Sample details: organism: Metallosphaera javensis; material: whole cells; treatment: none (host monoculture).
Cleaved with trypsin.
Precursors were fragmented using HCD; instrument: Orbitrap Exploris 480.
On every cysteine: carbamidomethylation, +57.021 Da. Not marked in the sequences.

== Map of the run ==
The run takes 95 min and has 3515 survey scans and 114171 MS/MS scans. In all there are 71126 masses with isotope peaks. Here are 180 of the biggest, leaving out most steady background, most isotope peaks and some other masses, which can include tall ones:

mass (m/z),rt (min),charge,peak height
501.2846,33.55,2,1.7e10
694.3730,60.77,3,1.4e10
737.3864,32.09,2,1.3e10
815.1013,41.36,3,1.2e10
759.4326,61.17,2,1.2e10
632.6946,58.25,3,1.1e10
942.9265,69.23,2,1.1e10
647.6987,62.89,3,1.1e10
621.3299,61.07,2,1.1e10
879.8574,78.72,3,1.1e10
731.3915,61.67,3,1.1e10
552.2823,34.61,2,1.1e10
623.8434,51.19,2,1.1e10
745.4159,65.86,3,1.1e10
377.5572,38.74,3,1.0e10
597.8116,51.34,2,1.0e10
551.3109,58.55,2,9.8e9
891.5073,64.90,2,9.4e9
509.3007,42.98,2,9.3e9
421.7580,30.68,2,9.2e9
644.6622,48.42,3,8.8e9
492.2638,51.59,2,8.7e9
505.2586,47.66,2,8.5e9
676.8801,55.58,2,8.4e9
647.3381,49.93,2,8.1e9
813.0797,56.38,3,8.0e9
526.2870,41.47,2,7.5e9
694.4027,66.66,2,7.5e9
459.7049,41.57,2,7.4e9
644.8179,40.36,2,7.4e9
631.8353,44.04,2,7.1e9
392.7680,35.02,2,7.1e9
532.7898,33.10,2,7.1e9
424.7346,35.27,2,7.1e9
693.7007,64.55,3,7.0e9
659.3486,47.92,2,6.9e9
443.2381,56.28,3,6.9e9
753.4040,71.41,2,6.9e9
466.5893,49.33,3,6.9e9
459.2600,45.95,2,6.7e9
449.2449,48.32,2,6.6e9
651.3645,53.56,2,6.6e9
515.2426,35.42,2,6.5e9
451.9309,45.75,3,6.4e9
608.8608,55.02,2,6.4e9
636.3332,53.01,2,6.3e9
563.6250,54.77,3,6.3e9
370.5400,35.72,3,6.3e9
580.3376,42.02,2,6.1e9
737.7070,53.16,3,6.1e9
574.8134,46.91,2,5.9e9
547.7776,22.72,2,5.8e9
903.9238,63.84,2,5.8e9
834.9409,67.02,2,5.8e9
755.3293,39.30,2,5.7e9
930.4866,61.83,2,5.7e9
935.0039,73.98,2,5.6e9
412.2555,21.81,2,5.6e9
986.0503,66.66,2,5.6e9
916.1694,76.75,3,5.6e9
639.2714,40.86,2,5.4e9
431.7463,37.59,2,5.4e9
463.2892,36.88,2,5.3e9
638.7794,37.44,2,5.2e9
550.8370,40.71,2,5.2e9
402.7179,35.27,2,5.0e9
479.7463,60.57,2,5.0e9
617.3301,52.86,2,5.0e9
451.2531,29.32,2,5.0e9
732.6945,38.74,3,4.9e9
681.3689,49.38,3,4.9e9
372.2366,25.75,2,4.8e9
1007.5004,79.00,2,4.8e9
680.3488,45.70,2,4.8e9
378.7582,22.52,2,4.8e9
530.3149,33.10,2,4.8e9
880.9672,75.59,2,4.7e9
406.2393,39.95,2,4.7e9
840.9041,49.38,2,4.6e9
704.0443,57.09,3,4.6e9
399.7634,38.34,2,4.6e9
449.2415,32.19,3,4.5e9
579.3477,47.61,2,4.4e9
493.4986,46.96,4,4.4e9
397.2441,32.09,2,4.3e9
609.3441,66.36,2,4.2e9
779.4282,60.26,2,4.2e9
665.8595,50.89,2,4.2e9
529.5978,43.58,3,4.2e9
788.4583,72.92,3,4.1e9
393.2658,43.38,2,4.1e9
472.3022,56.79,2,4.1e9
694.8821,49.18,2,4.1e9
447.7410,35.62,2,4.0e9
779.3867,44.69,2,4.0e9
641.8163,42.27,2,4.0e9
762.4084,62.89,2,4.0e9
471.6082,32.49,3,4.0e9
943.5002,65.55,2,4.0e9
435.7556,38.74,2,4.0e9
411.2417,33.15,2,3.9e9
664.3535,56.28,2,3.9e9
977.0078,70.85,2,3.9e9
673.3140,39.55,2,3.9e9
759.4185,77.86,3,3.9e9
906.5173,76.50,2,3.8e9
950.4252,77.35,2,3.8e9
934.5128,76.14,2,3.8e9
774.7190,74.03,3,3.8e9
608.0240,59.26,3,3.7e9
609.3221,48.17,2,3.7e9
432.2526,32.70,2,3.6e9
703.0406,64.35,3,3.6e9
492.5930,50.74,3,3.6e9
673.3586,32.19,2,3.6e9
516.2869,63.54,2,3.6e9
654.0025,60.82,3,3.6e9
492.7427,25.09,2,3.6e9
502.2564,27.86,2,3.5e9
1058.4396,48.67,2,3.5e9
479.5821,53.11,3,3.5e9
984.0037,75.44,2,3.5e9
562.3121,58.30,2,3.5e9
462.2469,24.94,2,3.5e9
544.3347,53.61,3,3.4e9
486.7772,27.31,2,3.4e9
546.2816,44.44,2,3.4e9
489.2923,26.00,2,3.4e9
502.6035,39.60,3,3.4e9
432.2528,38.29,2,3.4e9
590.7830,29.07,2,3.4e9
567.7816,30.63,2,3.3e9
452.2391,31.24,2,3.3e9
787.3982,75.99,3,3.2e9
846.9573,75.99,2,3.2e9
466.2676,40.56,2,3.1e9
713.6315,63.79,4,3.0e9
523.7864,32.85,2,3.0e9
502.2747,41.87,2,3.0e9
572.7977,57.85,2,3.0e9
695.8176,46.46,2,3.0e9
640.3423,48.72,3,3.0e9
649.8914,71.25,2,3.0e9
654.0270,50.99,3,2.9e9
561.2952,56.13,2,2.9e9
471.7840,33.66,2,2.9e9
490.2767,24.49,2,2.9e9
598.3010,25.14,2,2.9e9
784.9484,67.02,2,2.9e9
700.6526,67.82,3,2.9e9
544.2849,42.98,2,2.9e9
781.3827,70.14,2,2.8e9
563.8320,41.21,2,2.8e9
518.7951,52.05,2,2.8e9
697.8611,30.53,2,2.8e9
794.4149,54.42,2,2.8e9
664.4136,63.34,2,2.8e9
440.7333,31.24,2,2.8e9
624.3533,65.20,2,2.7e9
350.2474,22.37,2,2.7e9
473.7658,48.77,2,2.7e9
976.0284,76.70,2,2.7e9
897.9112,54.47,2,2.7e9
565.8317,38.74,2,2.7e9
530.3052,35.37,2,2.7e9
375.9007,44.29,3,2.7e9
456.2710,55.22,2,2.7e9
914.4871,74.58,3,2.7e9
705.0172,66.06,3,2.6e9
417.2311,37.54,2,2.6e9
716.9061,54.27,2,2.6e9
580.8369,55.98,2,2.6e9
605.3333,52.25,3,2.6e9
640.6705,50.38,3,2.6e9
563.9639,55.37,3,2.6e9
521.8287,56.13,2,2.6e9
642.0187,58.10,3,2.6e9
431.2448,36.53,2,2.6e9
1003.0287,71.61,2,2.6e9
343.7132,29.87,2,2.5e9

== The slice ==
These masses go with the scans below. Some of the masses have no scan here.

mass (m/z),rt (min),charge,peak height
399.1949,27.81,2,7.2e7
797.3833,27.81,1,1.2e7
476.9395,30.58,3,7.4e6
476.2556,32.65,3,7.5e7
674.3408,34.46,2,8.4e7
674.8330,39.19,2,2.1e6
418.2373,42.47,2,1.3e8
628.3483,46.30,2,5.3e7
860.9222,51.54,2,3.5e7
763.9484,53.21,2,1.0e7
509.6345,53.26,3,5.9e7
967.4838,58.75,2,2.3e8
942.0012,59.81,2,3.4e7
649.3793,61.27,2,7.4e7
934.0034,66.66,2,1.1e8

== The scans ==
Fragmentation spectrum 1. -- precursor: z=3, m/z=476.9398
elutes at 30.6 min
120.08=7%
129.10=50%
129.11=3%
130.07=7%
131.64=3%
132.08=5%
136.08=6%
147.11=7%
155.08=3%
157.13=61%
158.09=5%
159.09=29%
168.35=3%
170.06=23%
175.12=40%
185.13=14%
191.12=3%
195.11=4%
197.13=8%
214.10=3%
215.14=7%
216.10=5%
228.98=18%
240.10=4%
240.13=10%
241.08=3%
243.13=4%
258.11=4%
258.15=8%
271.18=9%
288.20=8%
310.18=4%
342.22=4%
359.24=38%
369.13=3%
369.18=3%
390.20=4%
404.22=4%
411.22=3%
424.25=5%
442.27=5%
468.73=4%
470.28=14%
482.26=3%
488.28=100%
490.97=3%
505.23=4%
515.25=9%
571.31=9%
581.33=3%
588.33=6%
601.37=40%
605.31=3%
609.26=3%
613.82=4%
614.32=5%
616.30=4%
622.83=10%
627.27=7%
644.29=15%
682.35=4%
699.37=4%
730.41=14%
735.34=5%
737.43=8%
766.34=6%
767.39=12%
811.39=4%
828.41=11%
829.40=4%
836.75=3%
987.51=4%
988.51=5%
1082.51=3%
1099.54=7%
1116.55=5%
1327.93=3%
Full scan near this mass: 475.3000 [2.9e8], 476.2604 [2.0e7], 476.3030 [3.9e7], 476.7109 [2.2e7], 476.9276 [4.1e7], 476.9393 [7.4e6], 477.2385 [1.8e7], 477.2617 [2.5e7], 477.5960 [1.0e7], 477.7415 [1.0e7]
Peptide call: AIKEEKEIEAIR [firm]
Peak assignments:
- y1+ +R, 175.12
- y2+ +I, 288.20
- y3+ +A, 359.24
- y4+ +E, 488.28
- y5+ +I, 601.37
- y6+ +E, 730.41
- b2+ +AI, 185.13
- b4+ +KE, 442.27
- b5+ +E, 571.31
- y1-NH3+, 158.09
- y2-NH3+, 271.18
- y3-NH3+, 342.22
- y4-H2O+, 470.28
- b4-H2O+, 424.25
- a2+, 157.13
- int. EI-CO, 215.14
- int. KE-H2O, 240.13
- int. EI, 243.13
- int. KE, 258.15
- immonium R, 129.11

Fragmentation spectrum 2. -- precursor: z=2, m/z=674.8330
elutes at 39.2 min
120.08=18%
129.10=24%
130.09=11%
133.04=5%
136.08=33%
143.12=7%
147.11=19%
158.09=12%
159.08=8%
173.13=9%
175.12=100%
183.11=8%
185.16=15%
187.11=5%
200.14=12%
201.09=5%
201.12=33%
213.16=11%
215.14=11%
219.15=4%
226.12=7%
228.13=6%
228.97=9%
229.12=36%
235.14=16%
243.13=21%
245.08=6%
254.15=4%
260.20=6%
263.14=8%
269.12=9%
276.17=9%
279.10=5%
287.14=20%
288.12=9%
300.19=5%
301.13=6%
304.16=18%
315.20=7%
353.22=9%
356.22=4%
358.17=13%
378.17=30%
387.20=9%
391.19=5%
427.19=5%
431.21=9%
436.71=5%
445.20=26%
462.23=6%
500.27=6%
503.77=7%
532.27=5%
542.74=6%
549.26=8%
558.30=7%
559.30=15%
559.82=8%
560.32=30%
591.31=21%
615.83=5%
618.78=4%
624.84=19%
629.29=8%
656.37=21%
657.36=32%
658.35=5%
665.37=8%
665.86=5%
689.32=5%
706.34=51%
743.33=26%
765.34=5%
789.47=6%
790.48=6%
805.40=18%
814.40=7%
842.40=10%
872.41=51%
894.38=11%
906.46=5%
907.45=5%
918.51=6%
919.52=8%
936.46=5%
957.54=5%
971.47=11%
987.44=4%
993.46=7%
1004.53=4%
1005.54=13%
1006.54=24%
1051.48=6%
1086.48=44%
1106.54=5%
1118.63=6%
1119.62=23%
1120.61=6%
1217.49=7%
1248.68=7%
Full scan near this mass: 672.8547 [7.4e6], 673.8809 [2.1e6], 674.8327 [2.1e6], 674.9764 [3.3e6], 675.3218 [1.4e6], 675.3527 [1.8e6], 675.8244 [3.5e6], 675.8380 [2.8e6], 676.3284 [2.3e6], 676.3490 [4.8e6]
Peptide call: LELVETN(+0.98)ASDTR [good]
Peak assignments:
- y1+ +R, 175.12
- y2+ +T, 276.17
- y3+ +D, 391.19
- y5+ +AS, 549.26
- y7+ +TN(+0.98), 765.34
- y8+ +E, 894.38
- y9+ +V, 993.46
- y10+ +L, 1106.54
- b2+ +LE, 243.13
- b3+ +L, 356.22
- y1-NH3+, 158.09
- a2+, 215.14

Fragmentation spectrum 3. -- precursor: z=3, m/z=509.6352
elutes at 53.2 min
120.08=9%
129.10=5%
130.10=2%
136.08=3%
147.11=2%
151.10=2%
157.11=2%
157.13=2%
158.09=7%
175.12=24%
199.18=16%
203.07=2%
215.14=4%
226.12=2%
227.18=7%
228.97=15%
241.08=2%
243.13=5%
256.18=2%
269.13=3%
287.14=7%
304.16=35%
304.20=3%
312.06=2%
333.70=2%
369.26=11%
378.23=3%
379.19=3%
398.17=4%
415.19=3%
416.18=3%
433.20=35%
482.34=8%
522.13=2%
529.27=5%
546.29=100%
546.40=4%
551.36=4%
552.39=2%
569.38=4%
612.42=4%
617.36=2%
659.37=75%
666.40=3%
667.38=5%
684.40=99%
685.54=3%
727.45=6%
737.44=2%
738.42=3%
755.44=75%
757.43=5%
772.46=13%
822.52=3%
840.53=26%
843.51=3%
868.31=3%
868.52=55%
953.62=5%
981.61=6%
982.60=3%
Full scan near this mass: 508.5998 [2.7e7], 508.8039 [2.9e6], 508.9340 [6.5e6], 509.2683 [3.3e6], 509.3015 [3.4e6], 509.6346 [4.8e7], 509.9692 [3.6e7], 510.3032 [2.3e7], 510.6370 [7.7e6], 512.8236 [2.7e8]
Peptide call: RVLLSDALILEER [firm]
Peak assignments:
- y1+ +R, 175.12
- y2+ +E, 304.16
- y3+ +E, 433.20
- y4+ +L, 546.29
- y5+ +I, 659.37
- y6+ +L, 772.46
- b2+ +RV, 256.18
- b3+ +L, 369.26
- b4+ +L, 482.34
- b5+ +S, 569.38
- b6+ +D, 684.40
- b7+ +A, 755.44
- b7++, 378.23
- b8+ +L, 868.52
- b9+ +I, 981.61
- y1-H2O+, 157.11
- y1-NH3+, 158.09
- y2-NH3+, 287.14
- y3-H2O+, 415.19
- y3-NH3+, 416.18
- y4-NH3+, 529.27
- b2-NH3++, 120.08
- b5-H2O+, 551.36
- b6-H2O+, 666.40
- b6-NH3+, 667.38
- b6-H2O++, 333.70
- b7-H2O+, 737.44
- b7-NH3+, 738.42
- a7+, 727.45
- a8+, 840.53
- a9+, 953.62
- int. LL-CO, 199.18
- int. SD, 203.07
- int. LE-CO, 215.14
- int. LL, 227.18
- int. LE, 243.13

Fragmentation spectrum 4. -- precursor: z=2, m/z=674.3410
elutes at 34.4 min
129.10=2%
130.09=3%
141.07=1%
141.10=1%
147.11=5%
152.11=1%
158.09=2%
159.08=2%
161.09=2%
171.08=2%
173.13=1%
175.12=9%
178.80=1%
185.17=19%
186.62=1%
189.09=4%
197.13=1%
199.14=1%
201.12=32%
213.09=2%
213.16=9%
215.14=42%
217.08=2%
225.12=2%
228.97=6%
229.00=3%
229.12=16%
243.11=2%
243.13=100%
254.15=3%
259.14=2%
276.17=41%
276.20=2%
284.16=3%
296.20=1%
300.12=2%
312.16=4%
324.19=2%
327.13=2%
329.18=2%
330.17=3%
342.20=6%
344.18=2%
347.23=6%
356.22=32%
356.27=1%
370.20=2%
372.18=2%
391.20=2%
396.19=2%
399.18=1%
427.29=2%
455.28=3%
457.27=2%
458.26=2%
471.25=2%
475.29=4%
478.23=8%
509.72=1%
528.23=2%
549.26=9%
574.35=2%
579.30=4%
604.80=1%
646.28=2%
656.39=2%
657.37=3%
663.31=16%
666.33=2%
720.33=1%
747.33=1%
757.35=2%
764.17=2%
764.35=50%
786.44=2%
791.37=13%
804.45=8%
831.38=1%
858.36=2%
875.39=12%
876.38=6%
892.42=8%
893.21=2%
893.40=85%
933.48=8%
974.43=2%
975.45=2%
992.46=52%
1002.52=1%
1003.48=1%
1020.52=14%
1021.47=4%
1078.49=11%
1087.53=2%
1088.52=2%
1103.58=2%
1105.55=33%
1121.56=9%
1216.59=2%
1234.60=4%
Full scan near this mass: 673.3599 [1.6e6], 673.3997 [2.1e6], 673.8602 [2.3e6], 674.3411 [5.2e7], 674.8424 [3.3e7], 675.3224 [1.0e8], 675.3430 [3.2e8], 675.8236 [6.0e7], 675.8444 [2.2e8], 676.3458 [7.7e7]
Against scan 2, the neutral mass is about 0.98 Da lighter. Shared peaks include scan 2's b2+, b3+, y1+, y2+, y3+ and y5+. Shifted by that mass: that scan's y7+ to 764.35, y8+ to 893.40, y9+ to 992.46, y10+ to 1105.55.
Peptide call: LELVETNASDTR [firm]
Peak assignments:
- y1+ +R, 175.12
- y2+ +T, 276.17
- y3+ +D, 391.20
- y4+ +S, 478.23
- y5+ +A, 549.26
- y6+ +N, 663.31
- y7+ +T, 764.35
- y8+ +E, 893.40
- y9+ +V, 992.46
- y10+ +L, 1105.55
- y11+ +E, 1234.60
- b2+ +LE, 243.13
- b3+ +L, 356.22
- b4+ +V, 455.28
- y1-NH3+, 158.09
- y2-NH3+, 259.14
- y6-NH3+, 646.28
- y7-NH3+, 747.33
- y8-H2O+, 875.39
- y10-H2O+, 1087.53
- y10-NH3+, 1088.52
- y11-H2O+, 1216.59
- b2-H2O+, 225.12
- a2+, 215.14
- a4+, 427.29
- int. AS-H2O, 141.07
- int. AS, 159.08
- int. LV-CO, 185.17
- int. DT-CO, 189.09
- int. VE-CO, 201.12
- int. LV, 213.16
- int. DT, 217.08
- int. VE, 229.12
- int. VET-H2O, 312.16
- int. ELV-H2O, 324.19
- int. VET, 330.17
- int. ELV, 342.20

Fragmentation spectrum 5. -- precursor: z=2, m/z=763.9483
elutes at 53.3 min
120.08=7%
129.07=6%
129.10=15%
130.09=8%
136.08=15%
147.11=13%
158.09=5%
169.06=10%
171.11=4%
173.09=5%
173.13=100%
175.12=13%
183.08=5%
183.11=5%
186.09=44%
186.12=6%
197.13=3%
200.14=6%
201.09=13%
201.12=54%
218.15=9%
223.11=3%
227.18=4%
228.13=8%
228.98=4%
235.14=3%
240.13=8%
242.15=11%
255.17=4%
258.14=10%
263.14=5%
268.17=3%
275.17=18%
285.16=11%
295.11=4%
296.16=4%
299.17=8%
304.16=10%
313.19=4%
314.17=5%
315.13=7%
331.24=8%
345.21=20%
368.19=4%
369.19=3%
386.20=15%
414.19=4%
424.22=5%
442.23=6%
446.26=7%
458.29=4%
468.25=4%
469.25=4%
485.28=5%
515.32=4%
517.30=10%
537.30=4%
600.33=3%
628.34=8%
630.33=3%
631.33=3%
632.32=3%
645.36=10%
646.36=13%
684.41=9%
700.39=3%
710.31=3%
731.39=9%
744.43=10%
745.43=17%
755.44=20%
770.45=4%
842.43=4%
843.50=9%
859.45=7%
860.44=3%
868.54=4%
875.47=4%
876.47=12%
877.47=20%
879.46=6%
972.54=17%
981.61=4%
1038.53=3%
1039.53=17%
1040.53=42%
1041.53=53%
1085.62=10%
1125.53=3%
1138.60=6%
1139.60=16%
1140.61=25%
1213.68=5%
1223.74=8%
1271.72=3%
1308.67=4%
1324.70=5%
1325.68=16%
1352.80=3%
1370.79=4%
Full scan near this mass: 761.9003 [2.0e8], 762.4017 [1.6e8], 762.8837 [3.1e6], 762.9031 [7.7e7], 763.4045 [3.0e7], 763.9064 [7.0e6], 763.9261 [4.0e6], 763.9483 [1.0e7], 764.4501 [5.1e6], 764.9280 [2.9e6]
Same neutral mass as scan 3, in a different charge state and at about the same time. Recurring here: that scan's b6+, b7+, b8+, b9+, y1+ and y2+.
Peptide call: RVLLSDALILEER [good]
Peak assignments:
- y1+ +R, 175.12
- y2+ +E, 304.16
- y7+, 843.50
- y11+, 1271.72
- y12+ +V, 1370.79
- b6+, 684.41
- b7+ +A, 755.44
- b8+ +L, 868.54
- b9+ +I, 981.61
- b11+ +LE, 1223.74
- b12+ +E, 1352.80
- y1-NH3+, 158.09
- y10-H2O+, 1140.61

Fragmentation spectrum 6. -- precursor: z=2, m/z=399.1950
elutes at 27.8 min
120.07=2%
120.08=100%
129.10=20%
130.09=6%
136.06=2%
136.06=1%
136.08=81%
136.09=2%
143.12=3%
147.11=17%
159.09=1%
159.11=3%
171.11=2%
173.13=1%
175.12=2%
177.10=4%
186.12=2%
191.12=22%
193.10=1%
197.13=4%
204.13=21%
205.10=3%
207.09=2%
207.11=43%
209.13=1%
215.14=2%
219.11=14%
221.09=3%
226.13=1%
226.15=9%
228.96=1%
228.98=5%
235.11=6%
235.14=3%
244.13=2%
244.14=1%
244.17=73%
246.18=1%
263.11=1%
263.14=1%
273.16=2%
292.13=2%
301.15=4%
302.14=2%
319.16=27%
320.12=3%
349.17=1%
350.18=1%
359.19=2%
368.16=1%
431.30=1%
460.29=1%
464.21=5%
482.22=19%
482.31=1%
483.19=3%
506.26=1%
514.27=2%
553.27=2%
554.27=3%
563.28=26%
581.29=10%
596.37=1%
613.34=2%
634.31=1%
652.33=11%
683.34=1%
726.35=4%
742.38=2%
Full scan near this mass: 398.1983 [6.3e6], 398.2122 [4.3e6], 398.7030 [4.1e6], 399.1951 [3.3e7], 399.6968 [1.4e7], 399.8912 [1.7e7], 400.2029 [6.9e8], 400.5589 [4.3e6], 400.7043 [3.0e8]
Peptide call: AYGFDPK [firm]
Peak assignments:
- y1+ +K, 147.11
- y2+ +P, 244.17
- y3+ +D, 359.19
- y4+ +F, 506.26
- y5+ +G, 563.28
- y6+ +Y, 726.35
- b2+ +AY, 235.11
- b3+ +G, 292.13
- y1-H2O+, 129.10
- y1-NH3+, 130.09
- y2-H2O+, 226.15
- a2+, 207.11
- int. GF-CO, 177.10
- int. YG-CO, 193.10
- int. GF, 205.10
- int. YG, 221.09
- int. FD, 263.11
- int. GFD, 320.12
- int. YGF, 368.16
- int. YGFD, 483.19
- immonium F, 120.08
- immonium Y, 136.08

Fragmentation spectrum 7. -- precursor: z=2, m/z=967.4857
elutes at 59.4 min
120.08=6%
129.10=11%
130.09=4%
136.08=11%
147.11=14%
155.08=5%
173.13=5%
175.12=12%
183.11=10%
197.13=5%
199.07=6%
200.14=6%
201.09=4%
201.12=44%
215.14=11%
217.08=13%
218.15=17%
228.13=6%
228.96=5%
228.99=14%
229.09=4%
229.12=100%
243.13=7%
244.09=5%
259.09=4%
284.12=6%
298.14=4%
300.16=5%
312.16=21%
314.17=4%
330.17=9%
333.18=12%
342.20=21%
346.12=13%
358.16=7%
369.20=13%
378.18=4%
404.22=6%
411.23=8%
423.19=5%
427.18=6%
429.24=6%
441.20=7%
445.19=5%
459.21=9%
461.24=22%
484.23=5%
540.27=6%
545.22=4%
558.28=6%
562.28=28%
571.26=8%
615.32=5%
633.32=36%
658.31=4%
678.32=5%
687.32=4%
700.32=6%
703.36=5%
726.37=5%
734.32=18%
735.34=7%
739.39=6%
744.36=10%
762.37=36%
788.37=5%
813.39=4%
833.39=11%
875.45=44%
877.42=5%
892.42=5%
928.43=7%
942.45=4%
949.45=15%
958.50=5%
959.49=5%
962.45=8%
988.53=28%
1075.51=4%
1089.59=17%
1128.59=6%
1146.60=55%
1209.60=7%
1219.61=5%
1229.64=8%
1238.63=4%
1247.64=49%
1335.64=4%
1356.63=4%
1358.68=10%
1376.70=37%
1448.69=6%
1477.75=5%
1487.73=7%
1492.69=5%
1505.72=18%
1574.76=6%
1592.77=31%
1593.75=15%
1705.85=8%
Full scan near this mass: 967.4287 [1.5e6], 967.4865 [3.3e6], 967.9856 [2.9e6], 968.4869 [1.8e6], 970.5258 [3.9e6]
Peptide call: not identified

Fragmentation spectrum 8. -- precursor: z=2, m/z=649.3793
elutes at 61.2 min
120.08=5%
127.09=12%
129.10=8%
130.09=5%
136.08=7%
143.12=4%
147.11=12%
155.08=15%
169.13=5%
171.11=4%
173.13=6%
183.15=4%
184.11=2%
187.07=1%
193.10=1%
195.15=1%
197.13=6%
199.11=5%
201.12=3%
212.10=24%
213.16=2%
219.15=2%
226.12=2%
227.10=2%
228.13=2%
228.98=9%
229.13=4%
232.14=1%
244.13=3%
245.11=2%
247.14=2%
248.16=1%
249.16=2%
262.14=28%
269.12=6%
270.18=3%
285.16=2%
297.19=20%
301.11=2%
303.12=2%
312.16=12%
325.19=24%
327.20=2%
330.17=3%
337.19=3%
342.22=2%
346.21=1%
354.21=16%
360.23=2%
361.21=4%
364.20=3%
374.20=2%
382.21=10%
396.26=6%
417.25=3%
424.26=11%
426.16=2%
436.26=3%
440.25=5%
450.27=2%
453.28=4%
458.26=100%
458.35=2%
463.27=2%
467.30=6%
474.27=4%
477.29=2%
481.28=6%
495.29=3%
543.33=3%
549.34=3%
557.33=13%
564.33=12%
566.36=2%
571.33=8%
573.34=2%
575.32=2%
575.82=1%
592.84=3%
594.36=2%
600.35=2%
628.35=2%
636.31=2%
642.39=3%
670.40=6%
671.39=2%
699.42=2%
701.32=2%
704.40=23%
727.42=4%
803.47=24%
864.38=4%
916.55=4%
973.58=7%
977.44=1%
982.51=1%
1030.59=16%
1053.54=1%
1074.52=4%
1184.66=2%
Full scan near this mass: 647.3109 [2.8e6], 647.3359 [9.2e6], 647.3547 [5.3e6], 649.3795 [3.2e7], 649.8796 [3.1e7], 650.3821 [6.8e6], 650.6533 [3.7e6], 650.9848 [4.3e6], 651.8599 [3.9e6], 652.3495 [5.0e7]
Peptide call: LGPGGLVFVPVDK [firm]
Peak assignments:
- y1+ +K, 147.11
- y2+ +D, 262.14
- y3+ +V, 361.21
- y4+ +P, 458.26
- y5+ +V, 557.33
- y6+ +F, 704.40
- y7+ +V, 803.47
- y8+ +L, 916.55
- y9+ +G, 973.58
- y10+ +G, 1030.59
- y11++ +P, 564.33
- y12+ +G, 1184.66
- y12++, 592.84
- b2+ +LG, 171.11
- b4+ +PG, 325.19
- b5+ +G, 382.21
- b6+ +L, 495.29
- b7+ +V, 594.36
- y1-H2O+, 129.10
- y1-NH3+, 130.09
- y2-H2O+, 244.13
- y2-NH3+, 245.11
- y4-H2O+, 440.25
- b5-H2O+, 364.20
- a2+, 143.12
- a4+, 297.19
- a5+, 354.21
- a6+, 467.30
- int. GP-CO, 127.09
- int. GP, 155.08
- int. VP-CO, 169.13
- int. VP, 197.13
- int. GPG, 212.10
- int. LV, 213.16
- int. VF-CO, 219.15
- int. GGL, 228.13
- int. VF, 247.14
- int. GPGG, 269.12
- int. GLV, 270.18
- int. PVD, 312.16
- int. GGLV, 327.20
- int. VFV, 346.21
- int. LVF, 360.23
- int. GLVF, 417.25
- int. PGGLV, 424.26
- int. PGGLVF, 571.33
- immonium F, 120.08

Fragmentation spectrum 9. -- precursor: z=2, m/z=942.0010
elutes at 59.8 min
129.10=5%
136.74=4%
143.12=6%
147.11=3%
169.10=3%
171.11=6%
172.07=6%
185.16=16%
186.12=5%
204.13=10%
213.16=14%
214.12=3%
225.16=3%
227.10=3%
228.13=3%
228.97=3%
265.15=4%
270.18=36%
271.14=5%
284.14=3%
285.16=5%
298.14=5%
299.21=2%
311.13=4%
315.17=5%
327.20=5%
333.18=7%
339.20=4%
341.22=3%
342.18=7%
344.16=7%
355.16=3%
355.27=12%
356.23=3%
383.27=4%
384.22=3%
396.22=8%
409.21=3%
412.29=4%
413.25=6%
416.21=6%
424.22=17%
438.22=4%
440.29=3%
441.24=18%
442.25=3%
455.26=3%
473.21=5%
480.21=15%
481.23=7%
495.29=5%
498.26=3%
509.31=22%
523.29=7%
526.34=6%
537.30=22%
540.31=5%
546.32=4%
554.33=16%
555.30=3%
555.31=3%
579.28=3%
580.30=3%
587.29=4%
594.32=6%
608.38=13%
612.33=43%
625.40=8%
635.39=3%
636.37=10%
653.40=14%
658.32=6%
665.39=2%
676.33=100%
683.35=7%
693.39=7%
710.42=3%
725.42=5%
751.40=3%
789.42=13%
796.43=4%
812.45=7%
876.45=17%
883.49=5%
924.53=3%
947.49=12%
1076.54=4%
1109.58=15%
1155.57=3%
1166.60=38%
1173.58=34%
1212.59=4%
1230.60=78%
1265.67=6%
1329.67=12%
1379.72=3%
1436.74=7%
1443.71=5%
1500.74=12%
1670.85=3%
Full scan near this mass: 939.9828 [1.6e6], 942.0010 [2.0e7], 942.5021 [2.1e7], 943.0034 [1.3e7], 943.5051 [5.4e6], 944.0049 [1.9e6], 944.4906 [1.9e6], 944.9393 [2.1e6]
Peptide call: VLGLGNVGPEASLPVM(+15.99)EGK [firm]
Peak assignments:
- y1+ +K, 147.11
- y2+ +G, 204.13
- y3+ +E, 333.18
- y4+ +M(+15.99), 480.21
- y5+ +V, 579.28
- y6+ +P, 676.33
- y7+ +L, 789.42
- y8+ +S, 876.45
- y9+ +A, 947.49
- y11+ +PE, 1173.58
- y11++, 587.29
- y12+ +G, 1230.60
- y13+ +V, 1329.67
- y14+ +N, 1443.71
- y15+ +G, 1500.74
- y17+ +GL, 1670.85
- b2+ +VL, 213.16
- b3+ +G, 270.18
- b4+ +L, 383.27
- b5+ +G, 440.29
- b6+ +N, 554.33
- b7+ +V, 653.40
- b8+ +G, 710.42
- y1-H2O+, 129.10
- y2-H2O+, 186.12
- y3-H2O+, 315.17
- y4-CH4SO+, 416.21
- y6-CH4SO+, 612.33
- y6-H2O+, 658.32
- y7-CH4SO+, 725.42
- y8-CH4SO+, 812.45
- y9-CH4SO+, 883.49
- y11-CH4SO+, 1109.58
- y11-H2O+, 1155.57
- y11-CH4SO++, 555.30
- y12-CH4SO+, 1166.60
- y12-H2O+, 1212.59
- y13-CH4SO+, 1265.67
- y14-CH4SO+, 1379.72
- y15-CH4SO+, 1436.74
- b6-NH3+, 537.30
- b7-H2O+, 635.39
- b7-NH3+, 636.37
- b8-NH3+, 693.39
- a2+, 185.16
- a4+, 355.27
- a5+, 412.29
- a6+, 526.34
- a7+, 625.40
- int. LG-CO, 143.12
- int. LG, 171.11
- int. GN, 172.07
- int. NV, 214.12
- int. PE, 227.10
- int. GLG, 228.13
- int. GNV, 271.14
- int. LGN, 285.16
- int. PEA, 298.14
- int. LGLG, 341.22
- int. GLGN, 342.18
- int. PVM(+15.99), 344.16
- int. LGNV, 384.22
- int. PVM(+15.99)E, 473.21

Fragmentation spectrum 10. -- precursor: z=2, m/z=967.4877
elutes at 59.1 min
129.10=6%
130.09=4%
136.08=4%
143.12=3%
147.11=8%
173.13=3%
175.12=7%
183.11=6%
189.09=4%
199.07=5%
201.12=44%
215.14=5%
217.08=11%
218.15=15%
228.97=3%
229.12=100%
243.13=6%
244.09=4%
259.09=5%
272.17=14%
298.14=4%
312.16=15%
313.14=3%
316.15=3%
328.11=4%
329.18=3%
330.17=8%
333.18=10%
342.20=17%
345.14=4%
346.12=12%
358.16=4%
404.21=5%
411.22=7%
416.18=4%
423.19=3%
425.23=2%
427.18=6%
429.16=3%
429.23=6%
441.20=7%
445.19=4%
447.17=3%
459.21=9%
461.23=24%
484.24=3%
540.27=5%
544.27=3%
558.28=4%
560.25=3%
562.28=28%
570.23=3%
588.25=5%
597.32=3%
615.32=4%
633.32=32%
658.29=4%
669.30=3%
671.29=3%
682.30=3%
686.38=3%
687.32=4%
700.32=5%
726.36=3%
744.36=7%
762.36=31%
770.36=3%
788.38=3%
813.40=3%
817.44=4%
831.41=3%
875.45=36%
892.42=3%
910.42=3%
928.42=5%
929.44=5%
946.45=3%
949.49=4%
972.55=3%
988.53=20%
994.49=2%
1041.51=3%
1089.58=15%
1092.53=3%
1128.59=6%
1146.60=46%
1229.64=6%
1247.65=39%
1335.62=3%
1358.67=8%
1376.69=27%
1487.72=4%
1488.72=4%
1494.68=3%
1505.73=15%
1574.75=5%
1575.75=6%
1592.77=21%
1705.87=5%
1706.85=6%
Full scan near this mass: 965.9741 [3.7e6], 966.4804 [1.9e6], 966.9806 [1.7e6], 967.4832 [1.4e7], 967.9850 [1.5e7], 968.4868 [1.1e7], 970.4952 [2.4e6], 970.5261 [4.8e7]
Peptide call: no confident match

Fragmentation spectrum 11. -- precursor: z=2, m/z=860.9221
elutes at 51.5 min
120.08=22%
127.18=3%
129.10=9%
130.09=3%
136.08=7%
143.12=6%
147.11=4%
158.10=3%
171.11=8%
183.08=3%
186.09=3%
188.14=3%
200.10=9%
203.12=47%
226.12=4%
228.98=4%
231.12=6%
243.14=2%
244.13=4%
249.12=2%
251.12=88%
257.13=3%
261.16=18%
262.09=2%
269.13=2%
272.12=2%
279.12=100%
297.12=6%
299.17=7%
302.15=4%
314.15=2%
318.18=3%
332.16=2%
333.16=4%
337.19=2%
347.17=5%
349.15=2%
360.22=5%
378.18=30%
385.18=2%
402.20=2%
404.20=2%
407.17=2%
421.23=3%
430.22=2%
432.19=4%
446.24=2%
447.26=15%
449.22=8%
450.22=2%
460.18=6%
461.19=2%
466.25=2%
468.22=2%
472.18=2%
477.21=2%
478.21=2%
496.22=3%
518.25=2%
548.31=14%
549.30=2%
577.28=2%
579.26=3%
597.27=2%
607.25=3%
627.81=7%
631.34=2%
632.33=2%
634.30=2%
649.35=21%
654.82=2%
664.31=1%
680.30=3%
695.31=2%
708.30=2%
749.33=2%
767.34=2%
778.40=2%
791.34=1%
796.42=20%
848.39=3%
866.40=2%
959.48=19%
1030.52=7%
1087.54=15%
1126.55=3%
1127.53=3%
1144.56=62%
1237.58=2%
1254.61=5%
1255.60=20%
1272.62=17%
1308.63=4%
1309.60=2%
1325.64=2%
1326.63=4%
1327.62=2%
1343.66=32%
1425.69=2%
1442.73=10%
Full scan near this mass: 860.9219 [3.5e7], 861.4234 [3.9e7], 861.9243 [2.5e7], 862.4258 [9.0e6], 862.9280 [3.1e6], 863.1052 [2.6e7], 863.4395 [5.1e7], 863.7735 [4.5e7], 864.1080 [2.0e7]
Peptide call: none found

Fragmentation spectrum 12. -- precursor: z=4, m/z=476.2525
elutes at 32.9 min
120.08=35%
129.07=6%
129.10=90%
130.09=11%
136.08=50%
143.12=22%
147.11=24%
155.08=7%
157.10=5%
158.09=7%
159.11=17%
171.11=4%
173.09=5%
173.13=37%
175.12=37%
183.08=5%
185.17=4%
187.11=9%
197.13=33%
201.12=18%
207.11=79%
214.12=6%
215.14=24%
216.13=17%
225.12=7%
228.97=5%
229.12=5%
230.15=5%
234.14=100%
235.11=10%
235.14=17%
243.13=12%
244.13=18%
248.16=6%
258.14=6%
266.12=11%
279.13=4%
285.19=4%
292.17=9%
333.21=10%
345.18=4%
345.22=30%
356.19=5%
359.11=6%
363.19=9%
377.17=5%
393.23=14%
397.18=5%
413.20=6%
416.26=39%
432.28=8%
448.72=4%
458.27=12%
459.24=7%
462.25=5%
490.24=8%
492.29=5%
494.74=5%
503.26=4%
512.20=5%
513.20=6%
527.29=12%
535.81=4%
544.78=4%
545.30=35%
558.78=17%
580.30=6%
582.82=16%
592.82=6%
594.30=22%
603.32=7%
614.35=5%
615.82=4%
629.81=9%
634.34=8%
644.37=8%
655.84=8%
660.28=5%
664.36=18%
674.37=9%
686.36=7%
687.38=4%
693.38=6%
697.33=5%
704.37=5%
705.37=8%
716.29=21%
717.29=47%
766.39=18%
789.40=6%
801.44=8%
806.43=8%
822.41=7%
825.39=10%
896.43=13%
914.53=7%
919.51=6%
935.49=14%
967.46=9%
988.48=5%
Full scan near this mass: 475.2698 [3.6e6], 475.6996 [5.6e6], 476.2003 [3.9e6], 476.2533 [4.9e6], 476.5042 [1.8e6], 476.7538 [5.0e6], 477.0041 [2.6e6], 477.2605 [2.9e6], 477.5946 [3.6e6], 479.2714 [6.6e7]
Peptide call: no confident match

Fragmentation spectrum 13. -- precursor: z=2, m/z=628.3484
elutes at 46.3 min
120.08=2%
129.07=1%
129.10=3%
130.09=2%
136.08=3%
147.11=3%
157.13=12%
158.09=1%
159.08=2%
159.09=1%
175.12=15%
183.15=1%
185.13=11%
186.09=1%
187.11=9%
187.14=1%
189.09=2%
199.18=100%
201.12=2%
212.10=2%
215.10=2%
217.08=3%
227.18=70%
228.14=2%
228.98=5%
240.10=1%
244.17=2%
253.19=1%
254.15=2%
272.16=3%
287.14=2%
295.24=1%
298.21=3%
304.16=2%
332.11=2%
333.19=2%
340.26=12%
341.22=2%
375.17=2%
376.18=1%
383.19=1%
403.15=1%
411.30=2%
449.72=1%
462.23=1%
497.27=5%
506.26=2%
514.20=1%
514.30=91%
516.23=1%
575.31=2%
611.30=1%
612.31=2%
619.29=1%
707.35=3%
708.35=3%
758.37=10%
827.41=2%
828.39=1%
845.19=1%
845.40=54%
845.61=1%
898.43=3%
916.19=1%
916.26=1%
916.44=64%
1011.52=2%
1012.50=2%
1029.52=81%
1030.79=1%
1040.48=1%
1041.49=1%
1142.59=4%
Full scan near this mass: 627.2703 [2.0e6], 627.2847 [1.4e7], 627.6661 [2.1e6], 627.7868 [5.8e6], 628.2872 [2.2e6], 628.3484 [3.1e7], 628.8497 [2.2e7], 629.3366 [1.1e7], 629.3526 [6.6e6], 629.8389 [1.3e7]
Peptide call: LILASEN(+0.98)PIER [firm]
Peak assignments:
- y1+ +R, 175.12
- y2+ +E, 304.16
- y4+ +PI, 514.30
- y6+ +EN(+0.98), 758.37
- y7+ +S, 845.40
- y8+ +A, 916.44
- y9+ +L, 1029.52
- b2+ +LI, 227.18
- b3+ +L, 340.26
- b4+ +A, 411.30
- y1-NH3+, 158.09
- y2-NH3+, 287.14
- y4-NH3+, 497.27
- y8-H2O+, 898.43
- y8-H2O++, 449.72
- y9-H2O+, 1011.52
- y9-H2O++, 506.26
- a2+, 199.18
- int. LA-CO, 157.13
- int. AS, 159.08
- int. LA, 185.13
- int. SE-CO, 189.09
- int. SE, 217.08
- int. LAS-H2O, 254.15
- int. LAS, 272.16
- int. ILA, 298.21
- int. SEN(+0.98), 332.11
- int. ASEN(+0.98), 403.15

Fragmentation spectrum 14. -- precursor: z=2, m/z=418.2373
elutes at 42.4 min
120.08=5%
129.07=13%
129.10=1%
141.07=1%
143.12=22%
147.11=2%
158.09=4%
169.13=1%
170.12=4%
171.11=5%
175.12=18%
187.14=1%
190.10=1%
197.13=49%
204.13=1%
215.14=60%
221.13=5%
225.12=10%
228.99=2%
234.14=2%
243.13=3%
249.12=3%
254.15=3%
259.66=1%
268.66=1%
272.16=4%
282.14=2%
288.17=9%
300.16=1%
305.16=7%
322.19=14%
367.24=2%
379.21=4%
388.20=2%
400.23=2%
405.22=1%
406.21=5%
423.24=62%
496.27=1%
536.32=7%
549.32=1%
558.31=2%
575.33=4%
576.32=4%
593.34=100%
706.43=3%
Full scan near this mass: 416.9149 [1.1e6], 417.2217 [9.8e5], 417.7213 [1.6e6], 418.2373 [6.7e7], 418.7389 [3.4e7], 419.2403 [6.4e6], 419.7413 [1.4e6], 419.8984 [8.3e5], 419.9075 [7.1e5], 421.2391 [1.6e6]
Peptide call: EIGLTFR [firm]
Peak assignments:
- y1+ +R, 175.12
- y2+ +F, 322.19
- y3+ +T, 423.24
- y4+ +L, 536.32
- y4++, 268.66
- y5+ +G, 593.34
- y6+ +I, 706.43
- b2+ +EI, 243.13
- b3+ +G, 300.16
- y1-NH3+, 158.09
- y2-NH3+, 305.16
- y3-H2O+, 405.22
- y3-NH3+, 406.21
- y4-H2O++, 259.66
- y5-H2O+, 575.33
- y5-NH3+, 576.32
- y5-H2O++, 288.17
- b2-H2O+, 225.12
- b3-H2O+, 282.14
- b5-H2O+, 496.27
- a2+, 215.14
- a3+, 272.16
- int. IG-CO, 143.12
- int. IG, 171.11
- int. TF-CO, 221.13
- int. TF, 249.12
- immonium F, 120.08

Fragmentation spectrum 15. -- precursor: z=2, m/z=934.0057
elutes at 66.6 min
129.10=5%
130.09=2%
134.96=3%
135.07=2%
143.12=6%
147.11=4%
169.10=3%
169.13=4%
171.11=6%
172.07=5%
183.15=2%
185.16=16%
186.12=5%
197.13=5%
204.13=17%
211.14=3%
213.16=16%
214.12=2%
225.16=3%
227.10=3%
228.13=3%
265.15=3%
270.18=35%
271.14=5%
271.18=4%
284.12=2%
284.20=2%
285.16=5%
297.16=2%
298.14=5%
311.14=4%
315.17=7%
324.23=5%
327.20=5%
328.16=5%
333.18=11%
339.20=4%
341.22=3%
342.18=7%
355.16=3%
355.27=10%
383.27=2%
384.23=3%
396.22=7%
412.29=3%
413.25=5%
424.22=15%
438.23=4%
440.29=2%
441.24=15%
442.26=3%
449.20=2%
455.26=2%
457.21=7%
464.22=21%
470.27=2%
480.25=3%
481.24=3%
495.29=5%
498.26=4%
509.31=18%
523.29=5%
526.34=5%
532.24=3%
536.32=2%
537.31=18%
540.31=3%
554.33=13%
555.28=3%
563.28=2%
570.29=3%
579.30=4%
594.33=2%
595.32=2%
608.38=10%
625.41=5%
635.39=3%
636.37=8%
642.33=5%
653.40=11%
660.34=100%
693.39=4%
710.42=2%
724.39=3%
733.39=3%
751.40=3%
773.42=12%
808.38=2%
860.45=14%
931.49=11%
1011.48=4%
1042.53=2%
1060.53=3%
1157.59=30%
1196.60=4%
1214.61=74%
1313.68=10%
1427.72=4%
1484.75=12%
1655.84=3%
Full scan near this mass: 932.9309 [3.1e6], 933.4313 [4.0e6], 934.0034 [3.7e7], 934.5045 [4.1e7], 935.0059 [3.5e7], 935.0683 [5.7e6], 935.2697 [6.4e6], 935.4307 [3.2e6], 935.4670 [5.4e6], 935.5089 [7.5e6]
Compared with scan 9, the neutral mass is about 15.99 Da lighter. Shared peaks include scan 9's b4+, b5+, b6+, b7+, b8+, y1+, y2+ and y3+. Moved by the same mass: scan 9's y4+ to 464.22, y5+ to 563.28, y6+ to 660.34, y7+ to 773.42, y8+ to 860.45.
Peptide call: VLGLGNVGPEASLPVMEGK [firm]
Peak assignments:
- y1+ +K, 147.11
- y2+ +G, 204.13
- y3+ +E, 333.18
- y4+ +M, 464.22
- y5+ +V, 563.28
- y6+ +P, 660.34
- y7+ +L, 773.42
- y8+ +S, 860.45
- y9+ +A, 931.49
- y10+ +E, 1060.53
- y11+ +P, 1157.59
- y11++, 579.30
- y12+ +G, 1214.61
- y13+ +V, 1313.68
- y14+ +N, 1427.72
- y15+ +G, 1484.75
- b2+ +VL, 213.16
- b3+ +G, 270.18
- b4+ +L, 383.27
- b5+ +G, 440.29
- b6+ +N, 554.33
- b7+ +V, 653.40
- b8+ +G, 710.42
- y1-H2O+, 129.10
- y1-NH3+, 130.09
- y2-H2O+, 186.12
- y3-H2O+, 315.17
- y6-H2O+, 642.33
- y10-H2O+, 1042.53
- y11-H2O++, 570.29
- y12-H2O+, 1196.60
- b6-H2O+, 536.32
- b6-NH3+, 537.31
- b7-H2O+, 635.39
- b7-NH3+, 636.37
- b8-NH3+, 693.39
- a2+, 185.16
- a4+, 355.27
- a5+, 412.29
- a6+, 526.34
- a7+, 625.41
- int. LG-CO, 143.12
- int. PV-CO, 169.13
- int. LG, 171.11
- int. GN, 172.07
- int. LP-CO, 183.15
- int. PV, 197.13
- int. LP, 211.14
- int. NV, 214.12
- int. PE, 227.10
- int. GLG, 228.13
- int. GPE, 284.12
- int. LGL, 284.20
- int. LGN, 285.16
- int. PEA, 298.14
- int. GNVG, 328.16
- int. LGLG, 341.22
- int. GLGN, 342.18
- int. LGNV, 384.23
- int. PVME, 457.21
- int. PEASL, 498.26

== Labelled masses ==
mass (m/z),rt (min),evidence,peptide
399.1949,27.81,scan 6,AYGFDPK
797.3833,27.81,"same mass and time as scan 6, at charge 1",AYGFDPK
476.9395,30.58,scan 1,AIKEEKEIEAIR
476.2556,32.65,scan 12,unassigned
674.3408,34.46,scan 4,LELVETNASDTR
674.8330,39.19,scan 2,LELVETN(+0.98)ASDTR
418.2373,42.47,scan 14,EIGLTFR
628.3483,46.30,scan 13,LILASEN(+0.98)PIER
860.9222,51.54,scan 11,unassigned
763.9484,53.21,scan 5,RVLLSDALILEER
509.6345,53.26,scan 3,RVLLSDALILEER
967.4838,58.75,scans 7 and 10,unassigned
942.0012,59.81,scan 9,VLGLGNVGPEASLPVM(+15.99)EGK
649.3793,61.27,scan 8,LGPGGLVFVPVDK
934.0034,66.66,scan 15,VLGLGNVGPEASLPVMEGK